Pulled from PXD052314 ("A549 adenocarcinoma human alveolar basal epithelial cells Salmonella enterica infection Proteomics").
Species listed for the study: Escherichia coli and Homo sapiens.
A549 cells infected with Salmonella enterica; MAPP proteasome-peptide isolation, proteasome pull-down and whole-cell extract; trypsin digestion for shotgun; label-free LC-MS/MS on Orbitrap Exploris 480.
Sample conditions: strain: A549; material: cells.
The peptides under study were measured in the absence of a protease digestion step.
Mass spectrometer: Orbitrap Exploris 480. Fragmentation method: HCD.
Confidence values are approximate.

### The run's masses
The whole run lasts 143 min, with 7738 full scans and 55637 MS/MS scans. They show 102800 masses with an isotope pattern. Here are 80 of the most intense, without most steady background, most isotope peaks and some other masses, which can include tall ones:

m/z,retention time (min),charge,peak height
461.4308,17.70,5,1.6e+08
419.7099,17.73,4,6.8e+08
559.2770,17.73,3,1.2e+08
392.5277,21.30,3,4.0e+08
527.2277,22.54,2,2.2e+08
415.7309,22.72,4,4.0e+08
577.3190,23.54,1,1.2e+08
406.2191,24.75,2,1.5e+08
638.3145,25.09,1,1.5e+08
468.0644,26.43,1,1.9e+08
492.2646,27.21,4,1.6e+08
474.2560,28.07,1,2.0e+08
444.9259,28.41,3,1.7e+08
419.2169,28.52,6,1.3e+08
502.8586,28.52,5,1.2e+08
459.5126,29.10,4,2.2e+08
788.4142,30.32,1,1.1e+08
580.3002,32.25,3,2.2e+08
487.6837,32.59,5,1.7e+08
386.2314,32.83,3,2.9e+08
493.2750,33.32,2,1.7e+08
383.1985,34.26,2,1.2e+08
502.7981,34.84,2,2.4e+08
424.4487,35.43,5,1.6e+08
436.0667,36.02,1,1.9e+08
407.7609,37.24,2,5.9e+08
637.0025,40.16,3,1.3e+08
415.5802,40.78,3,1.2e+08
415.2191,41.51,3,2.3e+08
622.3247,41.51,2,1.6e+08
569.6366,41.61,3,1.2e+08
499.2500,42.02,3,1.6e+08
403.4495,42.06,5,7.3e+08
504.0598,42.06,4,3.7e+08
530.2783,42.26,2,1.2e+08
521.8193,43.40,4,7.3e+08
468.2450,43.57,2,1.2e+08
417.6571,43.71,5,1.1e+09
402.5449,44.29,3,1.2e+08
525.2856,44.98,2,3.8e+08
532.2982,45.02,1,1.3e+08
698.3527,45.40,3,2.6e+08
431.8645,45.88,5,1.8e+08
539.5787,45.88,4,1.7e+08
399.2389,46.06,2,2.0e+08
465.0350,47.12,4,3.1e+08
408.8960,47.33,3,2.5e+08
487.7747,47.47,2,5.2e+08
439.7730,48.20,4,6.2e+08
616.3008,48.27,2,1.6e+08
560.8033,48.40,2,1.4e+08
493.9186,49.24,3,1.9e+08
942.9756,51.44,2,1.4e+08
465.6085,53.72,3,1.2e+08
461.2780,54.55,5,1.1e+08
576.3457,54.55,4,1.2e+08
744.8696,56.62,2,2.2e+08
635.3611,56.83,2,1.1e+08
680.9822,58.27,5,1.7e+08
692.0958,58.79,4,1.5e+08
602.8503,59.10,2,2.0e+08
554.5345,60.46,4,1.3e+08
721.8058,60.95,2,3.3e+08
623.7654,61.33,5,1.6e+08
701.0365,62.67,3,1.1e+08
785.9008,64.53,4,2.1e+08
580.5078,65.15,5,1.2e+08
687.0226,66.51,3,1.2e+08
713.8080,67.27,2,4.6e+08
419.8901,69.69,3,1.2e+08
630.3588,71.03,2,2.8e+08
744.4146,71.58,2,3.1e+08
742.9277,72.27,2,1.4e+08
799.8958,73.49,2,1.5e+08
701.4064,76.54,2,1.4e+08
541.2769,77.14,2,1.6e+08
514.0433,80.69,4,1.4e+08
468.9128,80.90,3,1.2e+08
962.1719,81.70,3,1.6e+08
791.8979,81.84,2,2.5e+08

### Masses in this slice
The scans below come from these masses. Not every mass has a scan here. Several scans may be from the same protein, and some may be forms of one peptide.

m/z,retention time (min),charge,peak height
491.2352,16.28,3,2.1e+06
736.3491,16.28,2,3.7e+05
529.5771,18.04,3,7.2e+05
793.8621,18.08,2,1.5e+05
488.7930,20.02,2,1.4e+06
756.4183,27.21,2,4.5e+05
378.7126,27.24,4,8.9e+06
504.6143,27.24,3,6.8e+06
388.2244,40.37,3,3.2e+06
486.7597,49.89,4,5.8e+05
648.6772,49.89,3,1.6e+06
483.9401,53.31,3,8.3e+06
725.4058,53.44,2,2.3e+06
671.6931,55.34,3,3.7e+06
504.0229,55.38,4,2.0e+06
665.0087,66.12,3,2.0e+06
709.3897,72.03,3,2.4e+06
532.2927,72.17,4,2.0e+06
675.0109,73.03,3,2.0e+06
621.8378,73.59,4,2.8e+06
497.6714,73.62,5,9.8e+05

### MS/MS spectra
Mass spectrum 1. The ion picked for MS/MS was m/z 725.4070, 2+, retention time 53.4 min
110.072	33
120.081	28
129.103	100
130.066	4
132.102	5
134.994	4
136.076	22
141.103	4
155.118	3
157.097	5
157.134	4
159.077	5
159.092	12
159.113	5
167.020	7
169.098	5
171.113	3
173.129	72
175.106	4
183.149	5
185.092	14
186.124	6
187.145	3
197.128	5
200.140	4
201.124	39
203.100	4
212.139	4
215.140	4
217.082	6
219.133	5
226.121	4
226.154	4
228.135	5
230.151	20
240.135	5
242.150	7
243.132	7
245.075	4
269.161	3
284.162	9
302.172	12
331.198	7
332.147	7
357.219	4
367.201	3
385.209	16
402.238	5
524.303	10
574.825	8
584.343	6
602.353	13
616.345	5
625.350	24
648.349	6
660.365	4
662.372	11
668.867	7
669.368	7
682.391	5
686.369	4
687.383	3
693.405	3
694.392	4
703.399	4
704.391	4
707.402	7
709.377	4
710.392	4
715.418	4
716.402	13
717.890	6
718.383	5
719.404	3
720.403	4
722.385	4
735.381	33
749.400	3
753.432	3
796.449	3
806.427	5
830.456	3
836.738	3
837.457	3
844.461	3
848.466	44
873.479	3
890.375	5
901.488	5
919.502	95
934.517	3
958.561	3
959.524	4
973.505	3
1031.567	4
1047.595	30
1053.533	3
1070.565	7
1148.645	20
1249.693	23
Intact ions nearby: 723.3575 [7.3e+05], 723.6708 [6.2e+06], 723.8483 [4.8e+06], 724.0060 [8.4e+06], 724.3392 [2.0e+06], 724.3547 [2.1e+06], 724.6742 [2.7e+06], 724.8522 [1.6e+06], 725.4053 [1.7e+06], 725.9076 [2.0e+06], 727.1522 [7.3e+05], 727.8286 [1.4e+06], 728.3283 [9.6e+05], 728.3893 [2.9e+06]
Possible sequences:
#1 SITTKAISRWSSL, 99%
From: T-complex protein 1 subunit gamma (CCT3, P49368)
Explained peaks:
ion	m/z
y1	132.102
immonium W	159.092
a2	173.129
int. IT-28	187.145
int. IT-18	197.128
int. KA	200.140
b2	201.124
int. TK-18	212.139
int. IT	215.140
y2	219.133
int. TK	230.151
b3-18	284.162
b3	302.172
int. TTK	331.198
b4-18	385.209
int. TTKA	402.238
y9^2+	524.303
y10^2+	574.825
b6-18	584.343
b6	602.353
b11^2+	616.345
y11^2+	625.350
y5	648.349
precursor-18^2+	716.402
y6	735.381
y7-18	830.456
y7	848.466
y8-18	901.488
y8	919.502
b9	958.561
y9	1047.595
y10	1148.645
y11	1249.693

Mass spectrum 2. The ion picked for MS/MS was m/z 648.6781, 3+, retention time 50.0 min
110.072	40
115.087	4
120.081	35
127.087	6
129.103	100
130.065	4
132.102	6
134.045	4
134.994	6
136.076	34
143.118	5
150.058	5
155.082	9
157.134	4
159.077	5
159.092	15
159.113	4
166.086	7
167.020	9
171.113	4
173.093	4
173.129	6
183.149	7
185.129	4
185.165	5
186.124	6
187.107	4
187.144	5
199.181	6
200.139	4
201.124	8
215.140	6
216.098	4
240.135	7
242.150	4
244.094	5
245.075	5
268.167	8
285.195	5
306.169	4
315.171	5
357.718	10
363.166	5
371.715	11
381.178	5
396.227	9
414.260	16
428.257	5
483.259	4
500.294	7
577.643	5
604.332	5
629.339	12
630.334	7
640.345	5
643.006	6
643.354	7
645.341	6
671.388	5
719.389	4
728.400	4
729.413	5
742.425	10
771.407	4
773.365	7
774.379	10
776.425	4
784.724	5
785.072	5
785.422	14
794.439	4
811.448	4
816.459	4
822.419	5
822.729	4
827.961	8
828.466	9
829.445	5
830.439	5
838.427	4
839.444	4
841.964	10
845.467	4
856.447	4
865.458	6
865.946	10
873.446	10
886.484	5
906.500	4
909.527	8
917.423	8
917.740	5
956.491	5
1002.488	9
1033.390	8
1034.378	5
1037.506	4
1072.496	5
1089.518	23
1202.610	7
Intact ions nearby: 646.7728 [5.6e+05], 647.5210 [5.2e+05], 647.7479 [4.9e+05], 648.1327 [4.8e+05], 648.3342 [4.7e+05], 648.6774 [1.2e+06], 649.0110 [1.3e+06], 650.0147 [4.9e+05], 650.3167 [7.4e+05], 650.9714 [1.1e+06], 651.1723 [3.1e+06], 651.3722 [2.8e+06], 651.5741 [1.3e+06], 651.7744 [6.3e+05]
Possible sequences:
#1 RGASKEILSEVERNLQD, 99%
From: T-complex protein 1 subunit gamma (CCT3, P49368)
Explained peaks:
ion	m/z
y1	134.045
int. GAS	216.098
y2-18	244.094
y2-17	245.075
b6-18^2+	306.169
b6^2+	315.171
b7^2+	371.715
b8^2+	428.257
b5	500.294
b6	629.339
precursor-17^3+	643.006
y5	645.341
b13-18^2+	719.389
b13^2+	728.400
b7	742.425
y6	774.379
b14-18^2+	776.425
b14^2+	785.422
y14^2+	830.439
b15^2+	841.964
y15^2+	865.946
y7	873.446
y8	1002.488
y9-17	1072.496
y9	1089.518
y10	1202.610

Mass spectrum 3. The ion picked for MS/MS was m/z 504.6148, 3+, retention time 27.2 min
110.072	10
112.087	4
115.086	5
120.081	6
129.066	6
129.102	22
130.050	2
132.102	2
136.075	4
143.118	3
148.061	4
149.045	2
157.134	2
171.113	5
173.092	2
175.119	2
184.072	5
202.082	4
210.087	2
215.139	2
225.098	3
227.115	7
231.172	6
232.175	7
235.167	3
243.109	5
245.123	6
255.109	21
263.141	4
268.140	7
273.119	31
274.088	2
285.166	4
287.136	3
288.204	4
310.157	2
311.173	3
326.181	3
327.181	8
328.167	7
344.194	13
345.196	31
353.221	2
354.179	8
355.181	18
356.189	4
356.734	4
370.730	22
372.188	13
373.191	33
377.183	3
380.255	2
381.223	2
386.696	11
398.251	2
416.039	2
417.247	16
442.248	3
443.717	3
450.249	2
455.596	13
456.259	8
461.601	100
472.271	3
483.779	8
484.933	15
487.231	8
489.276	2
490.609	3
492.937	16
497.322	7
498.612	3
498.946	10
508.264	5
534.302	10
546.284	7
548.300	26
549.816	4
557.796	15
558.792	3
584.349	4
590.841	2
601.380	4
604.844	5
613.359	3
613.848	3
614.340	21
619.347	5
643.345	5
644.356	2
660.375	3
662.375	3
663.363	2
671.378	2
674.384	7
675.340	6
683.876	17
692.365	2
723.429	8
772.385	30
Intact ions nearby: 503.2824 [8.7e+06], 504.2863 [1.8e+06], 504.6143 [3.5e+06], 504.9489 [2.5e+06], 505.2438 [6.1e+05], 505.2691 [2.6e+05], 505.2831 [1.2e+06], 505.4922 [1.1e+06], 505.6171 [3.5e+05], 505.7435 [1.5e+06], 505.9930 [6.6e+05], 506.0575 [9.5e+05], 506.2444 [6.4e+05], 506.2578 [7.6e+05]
Possible sequences:
#1 GARIVSRPEELRE, 99%
From: T-complex protein 1 subunit gamma (CCT3, P49368)
Explained peaks:
ion	m/z
immonium R-17	112.087
b2	129.066
y1-18	130.050
y1	148.061
b3-17	268.140
b3	285.166
y2-17	287.136
b7^2+	370.730
b4-17	381.223
y6^2+	386.696
b4	398.251
y3	417.247
b9^2+	483.779
b5	497.322
precursor-18^3+	498.612
precursor-17^3+	498.946
y8^2+	508.264
y4	546.284
b10^2+	548.300
y9^2+	557.796
b6	584.349
b11^2+	604.844
y10^2+	614.340
b12-17^2+	674.384
y5	675.340
y11-17^2+	683.876
b7-17	723.429
y6	772.385

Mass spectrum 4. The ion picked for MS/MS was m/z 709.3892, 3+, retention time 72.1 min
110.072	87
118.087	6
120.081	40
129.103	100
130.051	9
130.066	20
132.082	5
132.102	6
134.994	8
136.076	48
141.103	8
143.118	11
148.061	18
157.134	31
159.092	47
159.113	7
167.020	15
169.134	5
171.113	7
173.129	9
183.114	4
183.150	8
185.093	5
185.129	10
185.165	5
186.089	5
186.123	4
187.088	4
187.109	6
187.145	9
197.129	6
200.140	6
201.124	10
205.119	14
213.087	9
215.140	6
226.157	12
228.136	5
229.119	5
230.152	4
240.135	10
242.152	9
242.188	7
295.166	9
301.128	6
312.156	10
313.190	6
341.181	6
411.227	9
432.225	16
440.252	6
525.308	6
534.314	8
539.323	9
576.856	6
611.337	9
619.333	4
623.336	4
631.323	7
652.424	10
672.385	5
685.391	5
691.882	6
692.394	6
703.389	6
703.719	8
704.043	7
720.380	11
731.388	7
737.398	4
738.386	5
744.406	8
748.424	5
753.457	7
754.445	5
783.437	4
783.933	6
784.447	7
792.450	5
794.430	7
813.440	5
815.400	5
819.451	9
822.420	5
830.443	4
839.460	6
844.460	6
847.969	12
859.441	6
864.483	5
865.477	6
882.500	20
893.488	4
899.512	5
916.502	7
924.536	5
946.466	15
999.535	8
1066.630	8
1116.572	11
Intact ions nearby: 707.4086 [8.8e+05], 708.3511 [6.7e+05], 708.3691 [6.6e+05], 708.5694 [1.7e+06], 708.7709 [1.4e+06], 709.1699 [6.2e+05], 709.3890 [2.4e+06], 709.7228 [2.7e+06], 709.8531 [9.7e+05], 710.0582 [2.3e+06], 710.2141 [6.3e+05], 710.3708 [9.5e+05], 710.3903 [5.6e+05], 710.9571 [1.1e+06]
Possible sequences:
#1 KPDVVITEKGISDLAQHYL, 99%
From: T-complex protein 1 subunit gamma (CCT3, P49368)
Explained peaks:
ion	m/z
immonium H	110.072
y1	132.102
immonium Y	136.076
b2	226.157
y2	295.166
int. PDV	312.156
a3	313.190
b3	341.181
int. PDVV	411.227
y3	432.225
b4	440.252
b10-18^2+	525.308
b10^2+	534.314
b5	539.323
y5	631.323
b13^2+	691.882
precursor-18^3+	703.389
precursor-17^3+	703.719
y6	744.406
b14^2+	748.424
b7	753.457
b15^2+	783.933
y14^2+	794.430
b16-17^2+	839.460
b16^2+	847.969
y7	859.441
b8-18	864.483
b8-17	865.477
b8	882.500
y16^2+	893.488
b17^2+	916.502
y8	946.466
y18^2+	999.535
y10	1116.572
Looks chimeric with: AIGALKLNIGDLQVTKETIE [z=3] - y1 148.061, b2 185.129, b3 242.152, y5 619.333, y6 720.380, y7 819.451, b11 1066.630

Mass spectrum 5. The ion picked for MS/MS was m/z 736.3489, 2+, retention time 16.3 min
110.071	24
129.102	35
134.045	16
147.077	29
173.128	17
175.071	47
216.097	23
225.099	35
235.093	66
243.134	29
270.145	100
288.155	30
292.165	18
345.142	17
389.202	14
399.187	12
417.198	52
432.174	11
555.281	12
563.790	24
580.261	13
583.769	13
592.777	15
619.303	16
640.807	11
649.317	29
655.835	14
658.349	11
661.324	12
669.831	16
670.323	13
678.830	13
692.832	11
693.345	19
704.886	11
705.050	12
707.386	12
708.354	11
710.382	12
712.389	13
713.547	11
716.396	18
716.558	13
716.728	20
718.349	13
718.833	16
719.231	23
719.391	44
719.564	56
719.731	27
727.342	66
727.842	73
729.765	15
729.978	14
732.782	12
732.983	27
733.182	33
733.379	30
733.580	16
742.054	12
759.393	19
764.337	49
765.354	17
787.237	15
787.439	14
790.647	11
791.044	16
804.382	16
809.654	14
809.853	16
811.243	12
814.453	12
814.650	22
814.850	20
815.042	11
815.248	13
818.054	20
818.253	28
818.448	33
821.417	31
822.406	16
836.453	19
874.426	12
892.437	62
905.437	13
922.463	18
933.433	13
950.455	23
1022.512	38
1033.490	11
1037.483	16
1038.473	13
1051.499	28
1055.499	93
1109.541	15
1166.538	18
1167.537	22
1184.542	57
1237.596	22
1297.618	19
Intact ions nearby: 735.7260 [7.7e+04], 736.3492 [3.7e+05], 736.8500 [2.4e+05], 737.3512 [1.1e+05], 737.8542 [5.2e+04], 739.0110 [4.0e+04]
Possible sequences:
#1 SSLEYKKGESQTD, 99%
From: T-complex protein 1 subunit gamma (CCT3, P49368)
Explained peaks:
ion	m/z
y1	134.045
a2	147.077
b2	175.071
int. SQ	216.097
y2	235.093
int. LE	243.134
b3-18	270.145
b3	288.155
int. YK	292.165
y3-18	345.142
a4	389.202
b4-18	399.187
b4	417.198
y4-18	432.174
b10^2+	555.281
b5	580.261
y10-18^2+	583.769
y10^2+	592.777
b11^2+	619.303
y11-17^2+	640.807
y11^2+	649.317
b12-17^2+	661.324
b12^2+	669.831
y12^2+	692.832
b6	708.354
precursor-18^2+	727.342
precursor-17^2+	727.842
y7	764.337
b7-18	818.448
b7	836.453
y8-18	874.426
y8	892.437
b9	1022.512
y9-18	1037.483
y9-17	1038.473
y9	1055.499
b10	1109.541
y10-18	1166.538
y10-18 M+1	1167.537
y10	1184.542
b11	1237.596
y11	1297.618

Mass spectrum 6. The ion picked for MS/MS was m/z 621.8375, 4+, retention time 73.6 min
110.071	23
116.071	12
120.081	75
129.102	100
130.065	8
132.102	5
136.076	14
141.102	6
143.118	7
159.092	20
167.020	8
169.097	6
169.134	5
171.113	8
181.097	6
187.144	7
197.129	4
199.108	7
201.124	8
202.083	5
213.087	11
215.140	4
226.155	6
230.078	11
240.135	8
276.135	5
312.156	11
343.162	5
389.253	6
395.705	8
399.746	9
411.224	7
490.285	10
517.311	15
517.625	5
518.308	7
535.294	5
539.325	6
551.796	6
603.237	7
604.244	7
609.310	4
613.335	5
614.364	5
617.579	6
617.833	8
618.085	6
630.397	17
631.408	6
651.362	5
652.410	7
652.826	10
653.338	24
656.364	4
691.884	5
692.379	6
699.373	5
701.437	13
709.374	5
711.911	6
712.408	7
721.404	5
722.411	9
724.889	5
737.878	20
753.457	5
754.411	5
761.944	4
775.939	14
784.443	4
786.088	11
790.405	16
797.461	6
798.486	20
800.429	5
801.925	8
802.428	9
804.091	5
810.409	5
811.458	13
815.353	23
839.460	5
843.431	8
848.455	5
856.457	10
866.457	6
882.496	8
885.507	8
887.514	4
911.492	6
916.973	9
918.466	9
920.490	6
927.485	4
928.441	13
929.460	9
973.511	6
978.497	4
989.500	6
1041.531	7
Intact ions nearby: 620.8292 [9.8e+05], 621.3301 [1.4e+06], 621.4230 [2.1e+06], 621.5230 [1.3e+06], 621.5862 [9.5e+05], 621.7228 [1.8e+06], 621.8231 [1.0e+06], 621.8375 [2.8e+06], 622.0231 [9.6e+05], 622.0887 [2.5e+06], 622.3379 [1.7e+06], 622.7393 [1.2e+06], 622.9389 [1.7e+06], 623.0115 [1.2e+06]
Against scan 4, the neutral mass is about 358.18 Da heavier. Shared peaks include scan 4's b2, b5, b7, b8 and b13^2+. Moved by the same mass, divided by the ion's charge: scan 4's y1 to 490.285 (y4 here), y2 to 653.338 (y5 here), y3 to 790.405 (y6 here), y5 to 989.500 (y8 here), y14^2+ to 973.511 (y17^2+ here).
Possible sequences:
#1 KPDVVITEKGISDLAQHYLMRA, 99%
From: T-complex protein 1 subunit gamma (CCT3, P49368)
Explained peaks:
ion	m/z
immonium H	110.071
immonium Y	136.076
b2	226.155
int. PDV	312.156
y6^2+	395.705
int. PDVV	411.224
y4	490.285
b5	539.325
y9^2+	551.796
y10^2+	609.310
precursor-17^4+	617.579
precursor-17^4+ M+1	617.833
precursor-17^4+ M+2	618.085
b6	652.410
y11^2+	652.826
y5	653.338
b13^2+	691.884
y12^2+	709.374
y13^2+	737.878
b7	753.457
y21^3+	786.088
y6	790.405
y14^2+	801.925
y14^2+ M+1	802.428
b16-17^2+	839.460
y15^2+	866.457
b8	882.496
y16^2+	916.973
y7	918.466
y17^2+	973.511
y8	989.500

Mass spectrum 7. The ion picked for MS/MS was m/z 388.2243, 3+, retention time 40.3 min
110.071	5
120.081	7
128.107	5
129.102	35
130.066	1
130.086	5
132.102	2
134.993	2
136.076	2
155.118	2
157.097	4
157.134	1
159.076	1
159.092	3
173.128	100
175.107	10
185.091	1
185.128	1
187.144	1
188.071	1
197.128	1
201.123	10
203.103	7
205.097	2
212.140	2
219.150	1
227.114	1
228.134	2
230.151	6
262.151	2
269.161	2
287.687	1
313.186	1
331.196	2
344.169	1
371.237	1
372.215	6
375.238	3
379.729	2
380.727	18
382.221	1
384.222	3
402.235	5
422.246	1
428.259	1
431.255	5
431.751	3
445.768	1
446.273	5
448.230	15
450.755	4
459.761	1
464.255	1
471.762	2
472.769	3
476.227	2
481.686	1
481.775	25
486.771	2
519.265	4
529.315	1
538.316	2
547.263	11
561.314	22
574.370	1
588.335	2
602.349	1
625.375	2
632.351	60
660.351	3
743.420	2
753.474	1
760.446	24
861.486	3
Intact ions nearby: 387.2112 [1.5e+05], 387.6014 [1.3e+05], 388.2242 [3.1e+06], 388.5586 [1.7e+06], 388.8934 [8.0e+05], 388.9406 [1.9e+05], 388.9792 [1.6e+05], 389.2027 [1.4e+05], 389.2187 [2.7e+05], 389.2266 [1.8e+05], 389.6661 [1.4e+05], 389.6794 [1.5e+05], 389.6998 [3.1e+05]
Against scan 1, this peptide measures about 287.15 Da lighter. Recurring here: scan 1's b2 and b6. Moved by the same mass, divided by the ion's charge: that scan's y6 to 448.230 (y3 here), y7 to 561.314 (y4 here), y8 to 632.351 (y5 here), y9 to 760.446 (y6 here), y9^2+ to 380.727 (y6^2+ here).
Possible sequences:
#1 SITTKAISRW, 99%
From: T-complex protein 1 subunit gamma (CCT3, P49368)
Explained peaks:
ion	m/z
int. AI-28	157.134
immonium W	159.092
a2	173.128
int. TT-28	175.107
int. TT-18	185.091
int. AI	185.128
b2	201.123
int. TT	203.103
y1	205.097
int. TK-18	212.140
int. TK	230.151
int. TTK-18	313.186
int. TTK	331.196
y2-17	344.169
y6-17^2+	372.215
y6^2+	380.727
precursor-18^3+	382.221
int. TTKA	402.235
y7-18^2+	422.246
int. AISR	428.259
y7^2+	431.255
y3	448.230
y8-18^2+	472.769
y8^2+	481.775
y9-18^2+	529.315
y9^2+	538.316
y4	561.314
b6	602.349
y5	632.351
y6-17	743.420
y6	760.446
y7	861.486

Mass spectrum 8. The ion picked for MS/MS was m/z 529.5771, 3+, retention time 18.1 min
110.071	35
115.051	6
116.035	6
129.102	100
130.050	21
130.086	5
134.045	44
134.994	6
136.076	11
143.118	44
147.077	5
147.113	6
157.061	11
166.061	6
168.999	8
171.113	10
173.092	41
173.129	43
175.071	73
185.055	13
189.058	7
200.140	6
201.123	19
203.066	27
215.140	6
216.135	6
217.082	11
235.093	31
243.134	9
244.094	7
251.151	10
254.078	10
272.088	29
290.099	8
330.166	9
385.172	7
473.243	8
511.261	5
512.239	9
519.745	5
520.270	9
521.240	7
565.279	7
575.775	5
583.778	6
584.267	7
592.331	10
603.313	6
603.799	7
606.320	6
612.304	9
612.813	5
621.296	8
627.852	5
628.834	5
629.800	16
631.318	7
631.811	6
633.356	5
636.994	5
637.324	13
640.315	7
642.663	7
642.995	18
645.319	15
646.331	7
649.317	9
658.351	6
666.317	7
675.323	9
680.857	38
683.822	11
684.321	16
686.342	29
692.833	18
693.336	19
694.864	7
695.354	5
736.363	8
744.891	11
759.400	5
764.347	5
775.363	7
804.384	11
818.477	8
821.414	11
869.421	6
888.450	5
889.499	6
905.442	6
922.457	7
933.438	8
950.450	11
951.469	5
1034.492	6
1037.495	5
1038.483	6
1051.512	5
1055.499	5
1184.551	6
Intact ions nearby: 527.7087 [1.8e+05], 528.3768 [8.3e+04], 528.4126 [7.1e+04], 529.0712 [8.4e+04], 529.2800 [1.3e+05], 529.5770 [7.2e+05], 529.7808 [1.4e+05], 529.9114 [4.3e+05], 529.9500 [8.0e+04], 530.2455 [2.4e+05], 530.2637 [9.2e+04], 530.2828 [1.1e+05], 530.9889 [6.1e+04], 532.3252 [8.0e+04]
Relative to scan 5, this peptide measures about 115.03 Da heavier. Shared peaks include scan 5's y1, y2, y7, y9, y10, y11^2+ and y12^2+. Moved by the same mass: scan 5's b2 to 290.099 (b3 here), b7 to 951.469 (b8 here).
Possible sequences:
#1 DSSLEYKKGESQTD, 99%
From: T-complex protein 1 subunit gamma (CCT3, P49368)
Explained peaks:
ion	m/z
y1-18	116.035
y1	134.045
immonium Y	136.076
a2	175.071
b2-18	185.055
b2	203.066
y2-18	217.082
y2	235.093
b3-18	272.088
b3	290.099
int. SLE	330.166
b4-18	385.172
y9-17^2+	519.745
y10-18^2+	583.778
y10-17^2+	584.267
y11-18^2+	640.315
y11^2+	649.317
y12-18^2+	683.822
y12-17^2+	684.321
y12^2+	692.833
y12^2+ M+1	693.336
y7	764.347
b8	951.469
y9-18	1037.495
y9-17	1038.483
y9	1055.499
y10	1184.551

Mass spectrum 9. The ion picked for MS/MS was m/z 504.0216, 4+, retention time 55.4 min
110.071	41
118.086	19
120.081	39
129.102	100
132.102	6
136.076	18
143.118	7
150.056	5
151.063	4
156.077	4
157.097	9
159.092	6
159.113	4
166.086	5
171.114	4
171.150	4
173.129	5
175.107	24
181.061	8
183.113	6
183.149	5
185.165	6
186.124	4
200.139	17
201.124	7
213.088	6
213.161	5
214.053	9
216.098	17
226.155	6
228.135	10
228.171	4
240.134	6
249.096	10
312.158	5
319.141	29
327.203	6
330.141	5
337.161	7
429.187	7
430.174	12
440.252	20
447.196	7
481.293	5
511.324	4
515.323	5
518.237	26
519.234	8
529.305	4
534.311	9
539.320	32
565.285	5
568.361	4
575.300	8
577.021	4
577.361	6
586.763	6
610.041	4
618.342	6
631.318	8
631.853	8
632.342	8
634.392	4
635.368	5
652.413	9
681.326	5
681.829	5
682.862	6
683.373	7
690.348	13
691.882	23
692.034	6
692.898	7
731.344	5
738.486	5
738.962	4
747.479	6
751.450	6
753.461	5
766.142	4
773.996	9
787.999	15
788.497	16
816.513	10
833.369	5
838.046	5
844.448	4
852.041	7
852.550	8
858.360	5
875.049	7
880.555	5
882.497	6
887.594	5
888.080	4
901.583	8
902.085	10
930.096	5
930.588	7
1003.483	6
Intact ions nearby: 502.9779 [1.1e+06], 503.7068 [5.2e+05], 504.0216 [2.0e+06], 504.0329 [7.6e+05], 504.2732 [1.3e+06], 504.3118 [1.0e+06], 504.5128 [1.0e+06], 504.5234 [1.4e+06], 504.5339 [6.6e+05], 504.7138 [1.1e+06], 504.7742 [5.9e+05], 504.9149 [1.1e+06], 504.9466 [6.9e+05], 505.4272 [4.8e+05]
Relative to scan 4, the neutral mass is about 113.09 Da lighter. Recurring here: scan 4's b2, b4, b5, b7, b8, b10^2+ and b13^2+. Moved by the same mass: that scan's y3 to 319.141 (y2 here), y5 to 518.237 (y4 here), y6 to 631.318 (y5 here), y8 to 833.369 (y7 here), y10 to 1003.483 (y9 here).
Possible sequences:
#1 KPDVVITEKGISDLAQHY, 99%
From: T-complex protein 1 subunit gamma (CCT3, P49368)
Explained peaks:
ion	m/z
immonium H	110.071
immonium Y	136.076
b2	226.155
int. PDV	312.158
y2	319.141
int. AQH	337.161
y3-18	429.187
y3-17	430.174
b4	440.252
y3	447.196
a5	511.324
y4	518.237
b10^2+	534.311
b5	539.320
y5	631.318
b6-18	634.392
b6-17	635.368
b6	652.413
b13-17^2+	683.373
b13^2+	691.882
b7	753.461
y7	833.369
b8	882.497
y9	1003.483

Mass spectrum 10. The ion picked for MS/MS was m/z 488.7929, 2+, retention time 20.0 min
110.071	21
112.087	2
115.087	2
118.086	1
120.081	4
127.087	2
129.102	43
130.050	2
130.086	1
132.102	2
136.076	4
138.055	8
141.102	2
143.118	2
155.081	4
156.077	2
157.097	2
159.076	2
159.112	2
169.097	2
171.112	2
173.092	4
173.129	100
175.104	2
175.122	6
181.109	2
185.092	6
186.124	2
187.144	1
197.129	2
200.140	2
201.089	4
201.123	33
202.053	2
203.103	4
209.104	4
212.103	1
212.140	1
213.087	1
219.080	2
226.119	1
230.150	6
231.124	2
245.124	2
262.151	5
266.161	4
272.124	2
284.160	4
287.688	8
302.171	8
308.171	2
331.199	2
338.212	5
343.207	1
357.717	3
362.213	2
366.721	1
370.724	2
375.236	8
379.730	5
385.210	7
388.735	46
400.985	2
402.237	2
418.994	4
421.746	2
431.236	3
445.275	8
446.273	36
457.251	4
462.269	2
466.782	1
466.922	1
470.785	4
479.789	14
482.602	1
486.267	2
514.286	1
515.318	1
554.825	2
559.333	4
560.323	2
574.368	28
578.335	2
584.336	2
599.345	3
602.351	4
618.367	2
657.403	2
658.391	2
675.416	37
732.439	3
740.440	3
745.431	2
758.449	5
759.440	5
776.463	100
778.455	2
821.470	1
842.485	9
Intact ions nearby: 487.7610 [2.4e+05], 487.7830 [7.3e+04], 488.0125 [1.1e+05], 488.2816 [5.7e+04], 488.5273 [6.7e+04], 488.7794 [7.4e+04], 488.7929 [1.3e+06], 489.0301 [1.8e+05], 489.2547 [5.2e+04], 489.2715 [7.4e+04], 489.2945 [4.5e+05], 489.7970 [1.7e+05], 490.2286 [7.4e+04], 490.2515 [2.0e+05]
Against scan 7, the neutral mass is about 186.08 Da lighter. Recurring here: scan 7's b2 and b6. Moved by the same mass, divided by the ion's charge: that scan's y3 to 262.151 (y2 here), y4 to 375.236 (y3 here), y5 to 446.273 (y4 here), y6 to 574.368 (y5 here), y6^2+ to 287.688 (y5^2+ here).
Possible sequences:
#1 SITTKAISR, 99%
From: T-complex protein 1 subunit gamma (CCT3, P49368)
Explained peaks:
ion	m/z
immonium R-17	112.087
a2	173.129
y1	175.122
int. TT-18	185.092
int. KA	200.140
b2	201.123
int. TT	203.103
int. TK-18	212.140
int. TK	230.150
y2-17	245.124
y2	262.151
b5^2+	266.161
b3-18	284.160
y5^2+	287.688
b3	302.171
int. TTK	331.199
y6^2+	338.212
y3	375.236
y7-18^2+	379.730
b4-18	385.210
y7^2+	388.735
int. TTKA	402.237
y8^2+	445.275
y4	446.273
precursor-18^2+	479.789
b5-17	514.286
y5	574.368
b6-18	584.336
b6	602.351
y6-18	657.403
y6-17	658.391
y6	675.416
y7-18	758.449
y7-17	759.440
y7	776.463

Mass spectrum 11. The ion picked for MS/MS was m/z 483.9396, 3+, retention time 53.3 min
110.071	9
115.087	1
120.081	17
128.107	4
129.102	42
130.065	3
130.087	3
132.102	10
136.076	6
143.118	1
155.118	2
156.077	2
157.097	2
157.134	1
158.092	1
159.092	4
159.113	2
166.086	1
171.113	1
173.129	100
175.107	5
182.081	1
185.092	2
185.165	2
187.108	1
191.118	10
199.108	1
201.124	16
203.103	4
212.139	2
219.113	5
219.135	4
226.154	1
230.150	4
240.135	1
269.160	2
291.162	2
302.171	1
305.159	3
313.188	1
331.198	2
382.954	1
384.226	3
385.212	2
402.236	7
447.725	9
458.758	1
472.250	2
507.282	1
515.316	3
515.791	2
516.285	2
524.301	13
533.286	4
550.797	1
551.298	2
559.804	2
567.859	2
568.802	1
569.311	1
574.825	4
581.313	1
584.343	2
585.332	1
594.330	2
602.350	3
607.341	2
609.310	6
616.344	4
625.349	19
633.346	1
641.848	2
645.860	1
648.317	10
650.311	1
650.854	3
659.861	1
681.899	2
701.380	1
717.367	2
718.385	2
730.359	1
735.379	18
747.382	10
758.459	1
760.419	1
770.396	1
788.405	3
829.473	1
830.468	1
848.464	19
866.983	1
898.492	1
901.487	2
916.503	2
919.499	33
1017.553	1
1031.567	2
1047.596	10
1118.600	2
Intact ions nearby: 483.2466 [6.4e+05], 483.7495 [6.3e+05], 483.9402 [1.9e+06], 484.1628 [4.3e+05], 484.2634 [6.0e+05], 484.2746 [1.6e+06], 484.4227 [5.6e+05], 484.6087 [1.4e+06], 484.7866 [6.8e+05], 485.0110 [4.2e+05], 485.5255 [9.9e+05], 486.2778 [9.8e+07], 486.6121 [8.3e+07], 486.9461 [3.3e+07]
Same neutral mass as scan 1, in a different charge state and at about the same time. Recurring here: that scan's y2, y6, y7, y8, y9, y9^2+, y10^2+ and y11^2+.
Possible sequences:
#1 SITTKAISRWSSL, 99%
From: T-complex protein 1 subunit gamma (CCT3, P49368)
Explained peaks:
ion	m/z
y1	132.102
immonium W	159.092
a2	173.129
int. TT-28	175.107
int. TT-18	185.092
b2	201.124
int. TT	203.103
int. TK-18	212.139
y2	219.135
int. TK	230.150
b3	302.171
int. TTK-18	313.188
int. TTK	331.198
b4-18	385.212
int. TTKA	402.236
y9-17^2+	515.791
y9^2+	524.301
y10^2+	574.825
b6-18	584.343
b6	602.350
b11-18^2+	607.341
b11^2+	616.344
y11^2+	625.349
b12-18^2+	650.854
b12^2+	659.861
y6-18	717.367
y6	735.379
y7	848.464
y8-18	901.487
y8	919.499
y9	1047.596

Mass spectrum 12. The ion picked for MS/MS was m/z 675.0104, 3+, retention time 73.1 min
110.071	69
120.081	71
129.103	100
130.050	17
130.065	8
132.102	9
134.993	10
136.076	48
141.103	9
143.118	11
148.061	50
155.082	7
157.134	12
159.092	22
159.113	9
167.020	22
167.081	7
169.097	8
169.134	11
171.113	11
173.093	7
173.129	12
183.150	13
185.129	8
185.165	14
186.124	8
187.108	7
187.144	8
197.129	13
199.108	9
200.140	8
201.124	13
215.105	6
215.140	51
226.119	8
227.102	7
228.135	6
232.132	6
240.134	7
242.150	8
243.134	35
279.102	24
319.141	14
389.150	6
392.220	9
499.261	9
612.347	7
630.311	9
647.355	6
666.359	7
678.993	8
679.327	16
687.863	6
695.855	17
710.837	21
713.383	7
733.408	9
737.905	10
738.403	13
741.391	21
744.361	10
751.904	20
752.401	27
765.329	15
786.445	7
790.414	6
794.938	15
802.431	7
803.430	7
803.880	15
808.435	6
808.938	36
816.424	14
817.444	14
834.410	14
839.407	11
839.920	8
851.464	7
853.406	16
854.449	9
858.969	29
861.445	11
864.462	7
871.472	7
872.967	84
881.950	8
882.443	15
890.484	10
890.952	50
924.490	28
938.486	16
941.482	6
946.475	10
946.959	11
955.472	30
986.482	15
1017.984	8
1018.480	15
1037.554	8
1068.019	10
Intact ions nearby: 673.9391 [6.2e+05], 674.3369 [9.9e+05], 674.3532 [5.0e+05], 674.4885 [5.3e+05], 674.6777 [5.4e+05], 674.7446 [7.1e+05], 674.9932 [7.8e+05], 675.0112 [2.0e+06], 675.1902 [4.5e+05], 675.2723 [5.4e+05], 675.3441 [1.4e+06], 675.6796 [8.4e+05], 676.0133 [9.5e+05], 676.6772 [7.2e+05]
Possible sequences:
#1 IEITREEDFTRILQME, 99%
From: T-complex protein 1 subunit gamma (CCT3, P49368)
Explained peaks:
ion	m/z
immonium F	120.081
y1-18	130.050
y1	148.061
a2	215.140
b2	243.134
y2	279.102
y3-18	389.150
b11^2+	695.855
b12^2+	752.401
b13^2+	808.938
y13^2+	834.410
b14-17^2+	864.462
b14^2+	872.967
y14-18^2+	881.950
y14-17^2+	882.443
y7	890.484
y14^2+	890.952
b15^2+	938.486
y15-18^2+	946.475
y15-17^2+	946.959
y15^2+	955.472
b8	986.482
y8	1037.554

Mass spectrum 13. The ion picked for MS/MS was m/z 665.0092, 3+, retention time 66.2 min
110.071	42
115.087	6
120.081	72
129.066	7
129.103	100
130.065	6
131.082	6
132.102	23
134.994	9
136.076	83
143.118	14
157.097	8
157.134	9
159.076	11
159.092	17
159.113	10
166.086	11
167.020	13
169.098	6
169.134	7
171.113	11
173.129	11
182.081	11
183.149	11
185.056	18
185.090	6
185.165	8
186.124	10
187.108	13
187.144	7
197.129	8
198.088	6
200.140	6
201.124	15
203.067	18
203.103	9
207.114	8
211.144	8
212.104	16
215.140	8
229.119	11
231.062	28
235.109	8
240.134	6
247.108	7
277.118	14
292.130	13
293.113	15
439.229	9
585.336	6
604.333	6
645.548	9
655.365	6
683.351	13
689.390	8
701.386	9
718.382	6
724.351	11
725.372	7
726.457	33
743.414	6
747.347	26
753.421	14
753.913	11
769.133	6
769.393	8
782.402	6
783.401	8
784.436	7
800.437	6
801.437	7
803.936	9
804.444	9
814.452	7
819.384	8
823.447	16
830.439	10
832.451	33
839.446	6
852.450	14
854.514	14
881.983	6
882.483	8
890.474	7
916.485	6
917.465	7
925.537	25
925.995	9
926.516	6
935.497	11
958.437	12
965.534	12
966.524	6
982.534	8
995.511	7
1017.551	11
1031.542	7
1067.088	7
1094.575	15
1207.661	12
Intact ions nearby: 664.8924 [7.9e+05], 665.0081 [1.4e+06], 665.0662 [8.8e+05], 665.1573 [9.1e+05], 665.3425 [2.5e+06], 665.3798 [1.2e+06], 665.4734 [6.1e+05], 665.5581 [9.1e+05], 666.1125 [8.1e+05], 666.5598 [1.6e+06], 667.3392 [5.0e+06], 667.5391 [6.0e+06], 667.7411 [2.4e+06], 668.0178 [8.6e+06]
Possible sequences:
#1 DDVGTGAGLLEIKKIGDEY, 99%
From: T-complex protein 1 subunit gamma (CCT3, P49368)
Explained peaks:
ion	m/z
immonium Y	136.076
y1	182.081
a2	203.067
b2	231.062
y2-18	293.113
y10^2+	604.333
y12^2+	689.390
y6	724.351
y14^2+	753.421
b16^2+	784.436
y15^2+	803.936
y15^2+ M+1	804.444
y16-18^2+	823.447
y16^2+	832.451
y7	852.450
y17^2+	881.983
y17^2+ M+1	882.483
y8	965.534
y9	1094.575
y10	1207.661

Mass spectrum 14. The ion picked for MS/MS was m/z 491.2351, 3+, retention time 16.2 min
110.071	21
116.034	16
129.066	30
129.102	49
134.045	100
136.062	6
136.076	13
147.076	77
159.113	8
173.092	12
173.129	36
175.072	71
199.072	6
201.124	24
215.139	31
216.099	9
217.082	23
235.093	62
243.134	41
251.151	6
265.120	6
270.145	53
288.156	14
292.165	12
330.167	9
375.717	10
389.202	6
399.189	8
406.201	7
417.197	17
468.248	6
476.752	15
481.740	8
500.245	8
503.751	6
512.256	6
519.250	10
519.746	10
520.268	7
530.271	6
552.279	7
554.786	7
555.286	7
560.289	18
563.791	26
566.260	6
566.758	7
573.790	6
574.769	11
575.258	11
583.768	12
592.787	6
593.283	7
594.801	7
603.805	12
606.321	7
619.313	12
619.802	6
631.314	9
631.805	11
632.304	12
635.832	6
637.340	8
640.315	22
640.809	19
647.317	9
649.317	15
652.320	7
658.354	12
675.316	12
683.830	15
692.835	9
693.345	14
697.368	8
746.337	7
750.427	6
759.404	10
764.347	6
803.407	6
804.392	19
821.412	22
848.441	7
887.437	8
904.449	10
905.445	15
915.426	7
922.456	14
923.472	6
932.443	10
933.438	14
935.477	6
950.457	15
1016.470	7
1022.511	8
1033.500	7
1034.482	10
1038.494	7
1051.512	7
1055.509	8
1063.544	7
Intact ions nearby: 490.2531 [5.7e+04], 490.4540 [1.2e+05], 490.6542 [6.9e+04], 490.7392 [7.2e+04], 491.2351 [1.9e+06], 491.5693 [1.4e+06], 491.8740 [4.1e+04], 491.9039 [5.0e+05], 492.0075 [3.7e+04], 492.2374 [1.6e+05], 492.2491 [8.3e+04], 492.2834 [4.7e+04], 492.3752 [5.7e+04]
Same neutral mass as scan 5, at another charge and at about the same time. The peaks in common include scan 5's b11^2+, y1, y2, y7, y9, y10^2+, y11^2+ and y12^2+.
Possible sequences:
#1 SSLEYKKGESQTD, 99%
From: T-complex protein 1 subunit gamma (CCT3, P49368)
Explained peaks:
ion	m/z
y1-18	116.034
y1	134.045
immonium Y	136.076
a2	147.076
int. SL-28	173.129
b2	175.072
int. SL	201.124
int. LE-28	215.139
int. SQ	216.099
y2-18	217.082
y2	235.093
int. LE	243.134
b3-18	270.145
b3	288.156
int. YK	292.165
int. SLE	330.167
a4	389.202
b4-18	399.189
b4	417.197
y9-18^2+	519.250
y9-17^2+	519.746
b10^2+	555.286
y10-18^2+	583.768
y10^2+	592.787
y10^2+ M+1	593.283
b11^2+	619.313
y11-18^2+	640.315
y11-17^2+	640.809
y11^2+	649.317
y12-18^2+	683.830
y12^2+	692.835
y7-18	746.337
y7	764.347
b9	1022.511
y9-17	1038.494
y9	1055.509

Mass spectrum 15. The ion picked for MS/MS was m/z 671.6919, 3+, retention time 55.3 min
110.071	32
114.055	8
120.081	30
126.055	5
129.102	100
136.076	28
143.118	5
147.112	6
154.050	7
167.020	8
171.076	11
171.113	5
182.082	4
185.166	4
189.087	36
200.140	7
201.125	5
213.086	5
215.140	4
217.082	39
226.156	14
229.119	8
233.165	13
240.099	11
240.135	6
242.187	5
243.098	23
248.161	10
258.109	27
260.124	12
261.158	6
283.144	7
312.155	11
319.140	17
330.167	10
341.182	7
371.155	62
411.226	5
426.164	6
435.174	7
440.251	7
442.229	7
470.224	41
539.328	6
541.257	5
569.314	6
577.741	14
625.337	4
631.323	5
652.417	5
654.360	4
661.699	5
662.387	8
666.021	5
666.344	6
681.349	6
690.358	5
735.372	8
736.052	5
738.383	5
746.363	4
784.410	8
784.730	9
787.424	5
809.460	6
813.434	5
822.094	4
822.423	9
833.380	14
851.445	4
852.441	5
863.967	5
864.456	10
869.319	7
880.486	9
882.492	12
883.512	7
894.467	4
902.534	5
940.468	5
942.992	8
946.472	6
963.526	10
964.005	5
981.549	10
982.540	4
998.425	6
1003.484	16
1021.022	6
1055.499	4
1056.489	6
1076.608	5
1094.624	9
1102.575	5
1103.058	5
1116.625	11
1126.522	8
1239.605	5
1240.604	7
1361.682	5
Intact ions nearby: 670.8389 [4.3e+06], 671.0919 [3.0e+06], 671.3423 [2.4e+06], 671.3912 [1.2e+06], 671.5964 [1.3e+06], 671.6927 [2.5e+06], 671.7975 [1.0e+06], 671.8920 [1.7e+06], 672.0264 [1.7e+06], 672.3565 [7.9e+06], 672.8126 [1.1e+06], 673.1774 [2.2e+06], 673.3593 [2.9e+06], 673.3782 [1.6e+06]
The same neutral mass as scan 9, at another charge and at about the same time. Shared peaks include that scan's b2, b4, b5, b8, y2, y5, y7 and y9.
Possible sequences:
#1 KPDVVITEKGISDLAQHY, 99%
From: T-complex protein 1 subunit gamma (CCT3, P49368)
Explained peaks:
ion	m/z
immonium H	110.071
immonium Y	136.076
y1	182.082
b2	226.156
b5-18^2+	261.158
y2	319.140
b3	341.182
b4	440.251
b5	539.328
y5	631.323
precursor-17^3+	666.021
y12^2+	681.349
y14^2+	787.424
y7	833.380
b8	882.492
y16^2+	894.467
y17^2+	942.992
y8	946.472
y9	1003.484
y12	1361.682

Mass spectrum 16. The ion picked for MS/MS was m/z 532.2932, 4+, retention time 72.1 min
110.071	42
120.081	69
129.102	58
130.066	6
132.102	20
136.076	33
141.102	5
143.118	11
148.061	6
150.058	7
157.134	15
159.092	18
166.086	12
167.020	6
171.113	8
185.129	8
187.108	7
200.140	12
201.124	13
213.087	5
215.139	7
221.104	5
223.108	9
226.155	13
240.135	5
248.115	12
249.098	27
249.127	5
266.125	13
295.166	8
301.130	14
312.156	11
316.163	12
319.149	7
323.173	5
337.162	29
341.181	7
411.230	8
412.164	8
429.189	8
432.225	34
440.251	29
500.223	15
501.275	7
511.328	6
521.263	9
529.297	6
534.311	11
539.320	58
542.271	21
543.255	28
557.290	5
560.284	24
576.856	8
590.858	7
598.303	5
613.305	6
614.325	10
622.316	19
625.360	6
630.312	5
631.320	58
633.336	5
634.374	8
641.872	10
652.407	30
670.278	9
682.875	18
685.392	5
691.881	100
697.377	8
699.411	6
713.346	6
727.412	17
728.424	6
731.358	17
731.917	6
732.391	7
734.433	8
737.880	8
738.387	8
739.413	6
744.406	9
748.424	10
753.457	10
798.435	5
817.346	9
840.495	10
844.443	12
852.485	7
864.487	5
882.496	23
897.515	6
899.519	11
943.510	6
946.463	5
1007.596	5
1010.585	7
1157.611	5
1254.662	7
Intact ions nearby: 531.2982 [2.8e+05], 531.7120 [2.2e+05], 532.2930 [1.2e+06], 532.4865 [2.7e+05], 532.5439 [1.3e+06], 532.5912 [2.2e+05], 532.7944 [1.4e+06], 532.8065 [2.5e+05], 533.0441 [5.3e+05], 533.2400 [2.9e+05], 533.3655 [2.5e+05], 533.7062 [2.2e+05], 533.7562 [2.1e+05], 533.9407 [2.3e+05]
Same neutral mass as scan 4, in a different charge state and at about the same time. Shared peaks include scan 4's b13^2+, b14^2+, y1, y2, y3, y5, y6 and y8.
Possible sequences:
#1 KPDVVITEKGISDLAQHYL, 99%
From: T-complex protein 1 subunit gamma (CCT3, P49368)
Explained peaks:
ion	m/z
immonium H	110.071
y1	132.102
immonium Y	136.076
int. GI-28	143.118
int. LA-28	157.134
int. GI	171.113
int. LA	185.129
int. IS	201.124
int. PD	213.087
int. IT	215.139
b2	226.155
int. QH	266.125
y2	295.166
int. HY	301.130
int. PDV	312.156
y5^2+	316.163
b3-18	323.173
int. AQH	337.162
b3	341.181
int. QHY	429.189
y3	432.225
b4	440.251
int. AQHY	500.223
a5	511.328
b10^2+	534.311
b5	539.320
y4-18	542.271
y4-17	543.255
y4	560.284
b11^2+	590.858
y11-17^2+	614.325
b12-18^2+	625.360
y5	631.320
b12^2+	634.374
b6	652.407
b13-18^2+	682.875
b13^2+	691.881
y13^2+	737.880
y13^2+ M+1	738.387
b14-18^2+	739.413
y6	744.406
b14^2+	748.424
b7	753.457
b8-18	864.487
b8	882.496
y8	946.463
b9	1010.585

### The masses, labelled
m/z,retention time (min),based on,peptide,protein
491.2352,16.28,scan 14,SSLEYKKGESQTD,CCT3
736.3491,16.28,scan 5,SSLEYKKGESQTD,CCT3
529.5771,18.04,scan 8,DSSLEYKKGESQTD,CCT3
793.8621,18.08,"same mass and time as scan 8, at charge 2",DSSLEYKKGESQTD,CCT3
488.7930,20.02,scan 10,SITTKAISR,CCT3
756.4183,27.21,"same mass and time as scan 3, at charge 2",GARIVSRPEELRE,CCT3
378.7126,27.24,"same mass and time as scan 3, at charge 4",GARIVSRPEELRE,CCT3
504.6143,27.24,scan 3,GARIVSRPEELRE,CCT3
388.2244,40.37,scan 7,SITTKAISRW,CCT3
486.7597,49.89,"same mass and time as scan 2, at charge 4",RGASKEILSEVERNLQD,CCT3
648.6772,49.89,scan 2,RGASKEILSEVERNLQD,CCT3
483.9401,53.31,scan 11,SITTKAISRWSSL,CCT3
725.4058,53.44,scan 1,SITTKAISRWSSL,CCT3
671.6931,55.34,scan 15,KPDVVITEKGISDLAQHY,CCT3
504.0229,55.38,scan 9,KPDVVITEKGISDLAQHY,CCT3
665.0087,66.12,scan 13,DDVGTGAGLLEIKKIGDEY,CCT3
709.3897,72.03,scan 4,KPDVVITEKGISDLAQHYL,CCT3
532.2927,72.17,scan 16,KPDVVITEKGISDLAQHYL,CCT3
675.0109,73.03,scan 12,IEITREEDFTRILQME,CCT3
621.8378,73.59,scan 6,KPDVVITEKGISDLAQHYLMRA,CCT3
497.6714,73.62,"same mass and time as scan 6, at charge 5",KPDVVITEKGISDLAQHYLMRA,CCT3

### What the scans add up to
- Scans 1, 2, 3, 4, 5, 6, 7, 8, 9, 10, 11, 12, 13, 14, 15 and 16: 12 peptides of T-complex protein 1 subunit gamma (CCT3, P49368). These scans cover residues 159-171, 242-271, 286-307, 328-359 and 377-393 of its 545 residues.